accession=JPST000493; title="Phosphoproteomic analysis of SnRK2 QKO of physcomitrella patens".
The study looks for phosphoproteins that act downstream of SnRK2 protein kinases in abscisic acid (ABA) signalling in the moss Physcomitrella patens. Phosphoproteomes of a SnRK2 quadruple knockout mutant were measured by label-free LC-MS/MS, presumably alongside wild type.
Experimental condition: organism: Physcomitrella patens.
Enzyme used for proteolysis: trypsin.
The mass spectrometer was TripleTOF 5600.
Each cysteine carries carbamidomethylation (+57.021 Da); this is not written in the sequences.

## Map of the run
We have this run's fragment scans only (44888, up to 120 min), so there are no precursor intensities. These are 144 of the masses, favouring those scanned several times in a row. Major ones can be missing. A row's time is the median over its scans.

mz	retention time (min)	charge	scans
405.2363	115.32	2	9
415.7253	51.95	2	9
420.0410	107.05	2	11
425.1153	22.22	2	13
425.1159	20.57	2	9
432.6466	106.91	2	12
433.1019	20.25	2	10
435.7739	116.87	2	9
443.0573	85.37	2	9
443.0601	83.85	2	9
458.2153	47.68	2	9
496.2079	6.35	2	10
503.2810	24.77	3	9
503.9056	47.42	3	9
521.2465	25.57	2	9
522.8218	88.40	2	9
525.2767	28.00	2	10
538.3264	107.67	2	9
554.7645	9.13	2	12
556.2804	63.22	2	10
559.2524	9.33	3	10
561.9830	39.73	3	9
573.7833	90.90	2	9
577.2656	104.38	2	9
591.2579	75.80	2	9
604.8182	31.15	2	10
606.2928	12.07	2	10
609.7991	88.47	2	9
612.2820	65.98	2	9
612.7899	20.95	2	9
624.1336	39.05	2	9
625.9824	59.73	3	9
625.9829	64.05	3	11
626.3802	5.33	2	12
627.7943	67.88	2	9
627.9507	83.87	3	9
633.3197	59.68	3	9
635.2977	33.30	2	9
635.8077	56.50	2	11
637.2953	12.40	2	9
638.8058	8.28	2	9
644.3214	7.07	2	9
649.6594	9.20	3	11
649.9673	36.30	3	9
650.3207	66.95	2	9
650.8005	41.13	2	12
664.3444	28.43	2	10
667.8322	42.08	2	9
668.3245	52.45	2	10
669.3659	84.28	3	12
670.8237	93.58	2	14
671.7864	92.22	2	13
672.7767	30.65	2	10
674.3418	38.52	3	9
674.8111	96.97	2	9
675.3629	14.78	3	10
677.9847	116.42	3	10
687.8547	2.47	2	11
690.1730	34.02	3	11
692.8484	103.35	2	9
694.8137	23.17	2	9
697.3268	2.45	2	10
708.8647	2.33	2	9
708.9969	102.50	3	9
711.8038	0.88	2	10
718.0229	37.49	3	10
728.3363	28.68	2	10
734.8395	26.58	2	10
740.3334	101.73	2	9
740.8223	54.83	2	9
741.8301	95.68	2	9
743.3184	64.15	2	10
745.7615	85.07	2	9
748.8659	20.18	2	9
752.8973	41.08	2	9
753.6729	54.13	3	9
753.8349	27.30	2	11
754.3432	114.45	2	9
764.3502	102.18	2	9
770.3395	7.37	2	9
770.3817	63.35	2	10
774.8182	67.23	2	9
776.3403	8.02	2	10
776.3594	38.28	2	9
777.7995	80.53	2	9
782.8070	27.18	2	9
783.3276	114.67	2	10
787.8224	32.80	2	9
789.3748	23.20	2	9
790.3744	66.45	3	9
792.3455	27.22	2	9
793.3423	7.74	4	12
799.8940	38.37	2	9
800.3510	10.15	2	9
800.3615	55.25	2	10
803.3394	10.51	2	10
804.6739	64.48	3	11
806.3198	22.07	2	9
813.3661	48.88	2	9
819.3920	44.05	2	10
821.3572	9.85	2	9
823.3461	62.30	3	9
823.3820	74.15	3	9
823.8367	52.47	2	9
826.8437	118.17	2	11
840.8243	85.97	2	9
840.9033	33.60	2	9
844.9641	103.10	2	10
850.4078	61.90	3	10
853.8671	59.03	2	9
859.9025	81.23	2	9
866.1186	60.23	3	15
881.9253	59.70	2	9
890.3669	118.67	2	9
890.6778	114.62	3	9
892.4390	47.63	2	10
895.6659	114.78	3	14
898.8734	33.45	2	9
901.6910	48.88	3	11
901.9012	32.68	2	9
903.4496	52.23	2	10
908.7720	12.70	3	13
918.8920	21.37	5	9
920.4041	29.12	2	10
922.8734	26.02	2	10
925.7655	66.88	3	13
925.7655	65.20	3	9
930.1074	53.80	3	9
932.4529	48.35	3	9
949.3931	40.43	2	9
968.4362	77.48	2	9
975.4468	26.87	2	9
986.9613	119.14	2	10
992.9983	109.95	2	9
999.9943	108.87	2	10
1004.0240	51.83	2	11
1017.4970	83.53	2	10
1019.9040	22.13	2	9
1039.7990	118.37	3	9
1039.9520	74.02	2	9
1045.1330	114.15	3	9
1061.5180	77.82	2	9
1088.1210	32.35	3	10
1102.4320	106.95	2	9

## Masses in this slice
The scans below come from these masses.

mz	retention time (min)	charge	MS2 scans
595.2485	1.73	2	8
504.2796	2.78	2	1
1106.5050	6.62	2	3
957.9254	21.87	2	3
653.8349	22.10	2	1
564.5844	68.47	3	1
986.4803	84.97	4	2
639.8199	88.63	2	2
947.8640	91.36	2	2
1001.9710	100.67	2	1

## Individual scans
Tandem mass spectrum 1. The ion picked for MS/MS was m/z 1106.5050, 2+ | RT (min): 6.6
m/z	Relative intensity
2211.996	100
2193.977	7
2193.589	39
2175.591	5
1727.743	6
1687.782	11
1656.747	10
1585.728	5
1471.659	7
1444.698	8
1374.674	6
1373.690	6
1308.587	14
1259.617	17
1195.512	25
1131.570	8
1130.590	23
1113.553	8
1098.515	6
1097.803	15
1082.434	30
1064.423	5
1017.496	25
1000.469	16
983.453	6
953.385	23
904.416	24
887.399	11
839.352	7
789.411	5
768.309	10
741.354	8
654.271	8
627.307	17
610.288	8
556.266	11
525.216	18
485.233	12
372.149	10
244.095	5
Sequences that fit:
1. NEQLAANYLLENANEYDDL (confidence 99%)
Matched peaks: 244.095 is b2, 372.149 is b3, 485.233 is b4, 525.216 is y4, 556.266 is b5, 610.288 is b6-NH3, 627.307 is b6, 654.271 is y5, 741.354 is b7, 768.309 is y6, 839.352 is y7, 887.399 is b8-NH3, 904.416 is b8, 953.385 is y8, 1000.469 is b9-NH3, 1017.496 is b9, 1064.423 is y9-H2O, 1082.434 is y9, 1113.553 is b10-NH3, 1130.590 is b10, 1195.512 is y10, 1259.617 is b11, 1308.587 is y11, 1373.690 is b12, 1444.698 is b13, 1471.659 is y12, 1585.728 is y13, 1656.747 is y14, 1687.782 is b15, 1727.743 is y15, 2211.996 is p

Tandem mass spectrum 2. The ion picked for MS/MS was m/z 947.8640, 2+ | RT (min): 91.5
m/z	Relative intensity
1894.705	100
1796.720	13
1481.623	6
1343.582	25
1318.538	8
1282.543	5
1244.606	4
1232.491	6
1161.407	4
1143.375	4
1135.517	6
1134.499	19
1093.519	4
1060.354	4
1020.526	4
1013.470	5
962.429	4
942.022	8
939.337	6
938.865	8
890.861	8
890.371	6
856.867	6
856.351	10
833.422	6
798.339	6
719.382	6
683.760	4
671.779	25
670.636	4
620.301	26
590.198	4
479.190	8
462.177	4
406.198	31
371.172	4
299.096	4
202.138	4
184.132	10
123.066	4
Sequences that fit:
1. NSNYS(ph)DGDENVDVGSSR (confidence 90%)
Matched peaks: 299.096 is b3-NH3, 406.198 is y4, 479.190 is b4, 620.301 is y6, 719.382 is y7, 798.339 is y15-H3PO4 2+, 833.422 is y8, 938.865 is p-H2O 2+, 939.337 is p-NH3 2+, 1134.499 is y11, 1232.491 is y12-NH3, 1318.538 is y13-H3PO4, 1481.623 is y14-H3PO4, 1894.705 is p

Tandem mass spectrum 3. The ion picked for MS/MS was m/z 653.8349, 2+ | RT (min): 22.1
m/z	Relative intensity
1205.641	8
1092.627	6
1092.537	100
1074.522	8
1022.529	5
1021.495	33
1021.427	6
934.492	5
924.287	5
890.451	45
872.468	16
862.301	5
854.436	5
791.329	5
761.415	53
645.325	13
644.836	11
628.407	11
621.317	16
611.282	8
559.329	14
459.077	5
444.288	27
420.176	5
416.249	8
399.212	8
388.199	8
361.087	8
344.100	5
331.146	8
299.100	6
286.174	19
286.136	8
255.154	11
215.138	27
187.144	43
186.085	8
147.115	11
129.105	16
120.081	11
Sequences that fit:
1. TIAMETTDGLVR (confidence 99%)
Matched peaks: 187.144 is a2, 215.138 is b2, 286.174 is b3, 399.212 is b4-H2O, 444.288 is y4, 559.329 is y5, 644.836 is p-H2O 2+, 645.325 is p-NH3 2+, 761.415 is y7, 890.451 is y8, 1021.495 is y9, 1074.522 is y10-H2O, 1092.537 is y10, 1205.641 is y11

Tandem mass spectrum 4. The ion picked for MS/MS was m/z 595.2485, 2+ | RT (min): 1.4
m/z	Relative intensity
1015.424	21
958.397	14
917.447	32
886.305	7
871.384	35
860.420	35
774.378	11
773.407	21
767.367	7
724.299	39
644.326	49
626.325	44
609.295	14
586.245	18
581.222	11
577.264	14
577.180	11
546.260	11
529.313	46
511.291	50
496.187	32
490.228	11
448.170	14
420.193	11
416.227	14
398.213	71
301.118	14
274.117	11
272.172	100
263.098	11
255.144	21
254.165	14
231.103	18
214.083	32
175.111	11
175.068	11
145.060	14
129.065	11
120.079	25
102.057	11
Sequences that fit:
1. SSGSFDLGS(ph)PR (confidence 99%)
Matched peaks: 120.079 is imm. F, 145.060 is int SG, 214.083 is b3-H2O, 255.144 is y2-NH3, 272.172 is y2, 301.118 is b4-H2O, 398.213 is y4-H3PO4, 496.187 is y4, 511.291 is y5-H3PO4, 546.260 is p-H3PO4 2+, 581.222 is b6, 586.245 is p-H2O 2+, 626.325 is y6-H3PO4, 724.299 is y6, 773.407 is y7-H3PO4, 860.420 is y8-H3PO4, 871.384 is y7, 917.447 is y9-H3PO4, 958.397 is y8, 1015.424 is y9

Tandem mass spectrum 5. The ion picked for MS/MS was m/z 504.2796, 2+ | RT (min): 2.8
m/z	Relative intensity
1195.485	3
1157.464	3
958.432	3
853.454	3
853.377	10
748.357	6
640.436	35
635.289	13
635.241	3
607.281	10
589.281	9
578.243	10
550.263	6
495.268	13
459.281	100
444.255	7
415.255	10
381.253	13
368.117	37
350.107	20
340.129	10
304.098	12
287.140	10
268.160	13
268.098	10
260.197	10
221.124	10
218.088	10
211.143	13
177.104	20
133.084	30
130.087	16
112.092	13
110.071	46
Sequences that fit:
1. DDHPLGILK (confidence 30%)
Matched peaks: 110.071 is imm. H, 130.087 is y1-NH3, 260.197 is y2, 340.129 is a3, 350.107 is b3-H2O, 368.117 is b3, 495.268 is p-H2O 2+, 550.263 is a5, 578.243 is b5, 607.281 is a6, 635.289 is b6, 640.436 is y6, 748.357 is b7

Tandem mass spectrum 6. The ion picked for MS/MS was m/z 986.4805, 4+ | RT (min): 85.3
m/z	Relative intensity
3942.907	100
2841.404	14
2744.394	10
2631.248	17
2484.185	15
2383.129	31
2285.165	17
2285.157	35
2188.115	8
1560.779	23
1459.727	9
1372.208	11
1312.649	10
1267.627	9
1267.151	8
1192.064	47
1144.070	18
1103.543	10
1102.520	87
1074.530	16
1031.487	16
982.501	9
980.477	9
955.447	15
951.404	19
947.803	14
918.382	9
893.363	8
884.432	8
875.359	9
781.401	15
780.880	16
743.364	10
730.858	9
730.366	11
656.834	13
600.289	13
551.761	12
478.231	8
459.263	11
Sequences that fit:
1. FPGRDEESLAPIFTPPQSVTRPSPPGNGGIAGSFHS(ph)R (confidence 50%)
2. FPGRDEESLAPIFTPPQSVTRPSPPGNGGIAGS(ph)FHSR (confidence 35%)
Too few site-determining ions to place the modification firmly.
Matched peaks for the first candidate: 459.263 is int PIFT, 551.761 is b10 2+, 600.289 is b11 2+, 656.834 is b12 2+, 730.366 is b13 2+, 743.364 is y7-H3PO4, 780.880 is b14 2+, 918.382 is b8, 947.803 is y27 3+, 1031.487 is b9, 1074.530 is a10, 1102.520 is b10, 1192.064 is y23 2+, 1267.151 is y25-H3PO4 2+, 1312.649 is b12, 1372.208 is b26-H2O 2+, 1459.727 is b13, 1560.779 is b14, 2188.115 is y22-H3PO4, 2285.157 is y23-H3PO4, 2383.129 is y23, 2484.185 is y24, 2631.248 is y25, 2744.394 is b26-NH3, 2841.404 is y27, 3942.907 is p

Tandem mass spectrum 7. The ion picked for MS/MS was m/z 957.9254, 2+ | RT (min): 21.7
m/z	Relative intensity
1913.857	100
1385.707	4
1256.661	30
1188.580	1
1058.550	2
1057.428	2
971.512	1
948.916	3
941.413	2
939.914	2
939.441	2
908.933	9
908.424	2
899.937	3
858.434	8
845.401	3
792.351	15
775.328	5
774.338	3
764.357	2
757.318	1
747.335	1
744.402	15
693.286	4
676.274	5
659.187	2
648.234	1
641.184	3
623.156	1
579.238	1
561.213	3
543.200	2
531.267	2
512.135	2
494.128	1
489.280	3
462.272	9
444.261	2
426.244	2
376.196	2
Sequences that fit:
1. S(ph)SSSTEPTSLNPSALSNR (confidence 25%)
2. SSS(ph)STEPTSLNPSALSNR (confidence 25%)
3. SS(ph)SSTEPTSLNPSALSNR (confidence 20%)
4. SSSS(ph)TEPTSLNPSALSNR (confidence 15%)
Too few site-determining ions to place the modification firmly.
Matched peaks for the first candidate: 376.196 is y3, 489.280 is y4, 512.135 is b5-H2O, 561.213 is b6-H3PO4, 641.184 is b6-H2O, 659.187 is b6, 744.402 is y7, 858.434 is y8, 908.933 is p-H3PO4 2+, 948.916 is p-H2O 2+, 971.512 is y9, 1057.428 is b10, 1058.550 is y10, 1256.661 is y12, 1385.707 is y13

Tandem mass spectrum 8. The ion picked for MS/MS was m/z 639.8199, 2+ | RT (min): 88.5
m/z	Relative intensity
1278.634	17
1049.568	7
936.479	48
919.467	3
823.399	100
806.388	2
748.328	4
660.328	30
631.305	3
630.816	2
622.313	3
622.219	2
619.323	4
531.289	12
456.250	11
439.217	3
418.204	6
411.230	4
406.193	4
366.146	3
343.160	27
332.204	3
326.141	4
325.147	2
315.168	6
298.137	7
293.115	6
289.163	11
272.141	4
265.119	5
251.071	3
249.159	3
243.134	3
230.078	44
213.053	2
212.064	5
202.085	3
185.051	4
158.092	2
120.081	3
Sequences that fit:
1. DNLLYELENR (confidence 99%)
Matched peaks: 158.092 is y1-NH3, 202.085 is a2, 212.064 is b2-H2O, 213.053 is b2-NH3, 230.078 is b2, 243.134 is int EL, 265.119 is int YE-CO, 272.141 is y2-NH3, 289.163 is y2, 293.115 is int YE, 315.168 is a3, 325.147 is b3-H2O, 326.141 is b3-NH3, 343.160 is b3, 418.204 is y3, 439.217 is b4-NH3, 456.250 is b4, 531.289 is y4, 630.816 is p-H2O 2+, 631.305 is p-NH3 2+, 660.328 is y5, 823.399 is y6, 919.467 is y7-NH3, 936.479 is y7, 1049.568 is y8, 1278.634 is p

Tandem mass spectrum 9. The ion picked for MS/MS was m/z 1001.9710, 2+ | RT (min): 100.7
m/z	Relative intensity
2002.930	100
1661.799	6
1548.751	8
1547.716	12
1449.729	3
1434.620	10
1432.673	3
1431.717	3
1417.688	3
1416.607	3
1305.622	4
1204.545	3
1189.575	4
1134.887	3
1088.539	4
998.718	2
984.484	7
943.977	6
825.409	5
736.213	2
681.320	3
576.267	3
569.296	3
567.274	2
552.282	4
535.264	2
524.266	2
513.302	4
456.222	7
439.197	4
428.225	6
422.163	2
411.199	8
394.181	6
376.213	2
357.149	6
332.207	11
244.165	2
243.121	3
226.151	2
Sequences that fit:
1. NANGVIETTYDTLSS(ph)LPK (confidence 50%)
2. NANGVIETTYDTLS(ph)SLPK (confidence 35%)
Too few site-determining ions to place the modification firmly.
Matched peaks for the first candidate: 244.165 is y2, 357.149 is b4, 428.225 is a5, 439.197 is b5-NH3, 456.222 is b5, 513.302 is y5-H3PO4, 552.282 is b6-NH3, 569.296 is b6, 681.320 is b7-NH3, 825.409 is y7, 1204.545 is y10, 1416.607 is y12-H2O, 1434.620 is y12, 1449.729 is y13-H3PO4, 1547.716 is y13, 1661.799 is b16-H3PO4, 2002.930 is p

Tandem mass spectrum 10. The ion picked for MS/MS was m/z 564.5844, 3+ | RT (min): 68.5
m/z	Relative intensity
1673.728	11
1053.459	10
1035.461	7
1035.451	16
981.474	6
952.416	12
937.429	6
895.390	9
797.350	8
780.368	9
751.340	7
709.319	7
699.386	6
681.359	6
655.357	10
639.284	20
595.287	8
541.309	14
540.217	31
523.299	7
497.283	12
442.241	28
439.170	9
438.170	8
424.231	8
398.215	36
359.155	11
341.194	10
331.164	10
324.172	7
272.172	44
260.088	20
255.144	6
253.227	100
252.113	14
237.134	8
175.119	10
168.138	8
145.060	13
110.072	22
Sequences that fit:
1. SGDVVHNADGTVTS(ph)PR (confidence 99%)
Matched peaks: 110.072 is imm. H, 145.060 is b2, 175.119 is y1, 237.134 is int VH, 255.144 is y2-NH3, 260.088 is b3, 272.172 is y2, 331.164 is a4, 341.194 is y3-H3PO4, 359.155 is b4, 438.170 is int HNAD, 439.170 is y3, 442.241 is y4-H3PO4, 540.217 is y4, 541.309 is y5-H3PO4, 595.287 is b6, 639.284 is y5, 699.386 is y7-H3PO4, 709.319 is b7, 780.368 is b8, 797.350 is y7, 895.390 is b9, 952.416 is b10, 1035.451 is b11-H2O, 1053.459 is b11

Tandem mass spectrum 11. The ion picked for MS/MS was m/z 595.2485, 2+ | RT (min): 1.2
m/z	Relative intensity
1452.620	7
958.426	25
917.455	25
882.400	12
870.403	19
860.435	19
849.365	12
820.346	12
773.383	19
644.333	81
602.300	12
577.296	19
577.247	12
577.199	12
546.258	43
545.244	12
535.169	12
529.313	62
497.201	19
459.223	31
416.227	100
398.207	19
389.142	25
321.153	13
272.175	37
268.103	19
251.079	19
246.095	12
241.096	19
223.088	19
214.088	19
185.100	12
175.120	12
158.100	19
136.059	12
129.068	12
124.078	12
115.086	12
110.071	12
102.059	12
Sequences that fit:
1. SSGS(ph)FDLGSPR (confidence 98%)
Matched peaks: 175.120 is y1, 214.088 is b3-H2O, 272.175 is y2, 416.227 is y4, 459.223 is y9-H3PO4 2+, 529.313 is y5, 546.258 is p-H3PO4 2+, 644.333 is y6, 820.346 is b9-H3PO4, 860.435 is y8-H3PO4, 917.455 is y9-H3PO4

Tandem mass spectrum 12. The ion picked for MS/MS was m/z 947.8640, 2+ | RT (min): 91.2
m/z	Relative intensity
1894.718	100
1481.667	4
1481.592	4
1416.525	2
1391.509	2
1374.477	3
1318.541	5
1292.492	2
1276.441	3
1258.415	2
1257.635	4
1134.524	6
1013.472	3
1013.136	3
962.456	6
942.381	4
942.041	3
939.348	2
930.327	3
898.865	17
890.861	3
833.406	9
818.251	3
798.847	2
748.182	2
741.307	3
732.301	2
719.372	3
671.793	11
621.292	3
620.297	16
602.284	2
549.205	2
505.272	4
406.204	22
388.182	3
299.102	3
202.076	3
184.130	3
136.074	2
Same precursor as scan 2 and at about the same time. The peaks in common include scan 2's y4, y6, y7, y8 and y11.
Sequences that fit:
1. NSNYS(ph)DGDENVDVGSSR (confidence 90%)
Matched peaks: 136.074 is imm. Y, 299.102 is b3-NH3, 406.204 is y4, 505.272 is y5, 602.284 is y6-H2O, 620.297 is y6, 719.372 is y7, 741.307 is y14-H3PO4 2+, 818.251 is b7, 833.406 is y8, 898.865 is p-H3PO4 2+, 939.348 is p-NH3 2+, 962.456 is y9, 1134.524 is y11, 1292.492 is b12-H3PO4, 1318.541 is y13-H3PO4, 1391.509 is b13-H3PO4, 1416.525 is y13, 1481.592 is y14-H3PO4, 1894.718 is p

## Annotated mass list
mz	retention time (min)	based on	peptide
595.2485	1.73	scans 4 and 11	SSGSFDLGS(ph)PR
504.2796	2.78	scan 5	DDHPLGILK (only a guess)
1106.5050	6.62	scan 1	NEQLAANYLLENANEYDDL
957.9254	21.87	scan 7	S(ph)SSSTEPTSLNPSALSNR (only a guess)
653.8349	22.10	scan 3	TIAMETTDGLVR
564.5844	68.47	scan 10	SGDVVHNADGTVTS(ph)PR
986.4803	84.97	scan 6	FPGRDEESLAPIFTPPQSVTRPSPPGNGGIAGSFHS(ph)R (site uncertain)
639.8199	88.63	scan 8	DNLLYELENR
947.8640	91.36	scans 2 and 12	NSNYS(ph)DGDENVDVGSSR
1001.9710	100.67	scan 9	NANGVIETTYDTLSS(ph)LPK (site uncertain)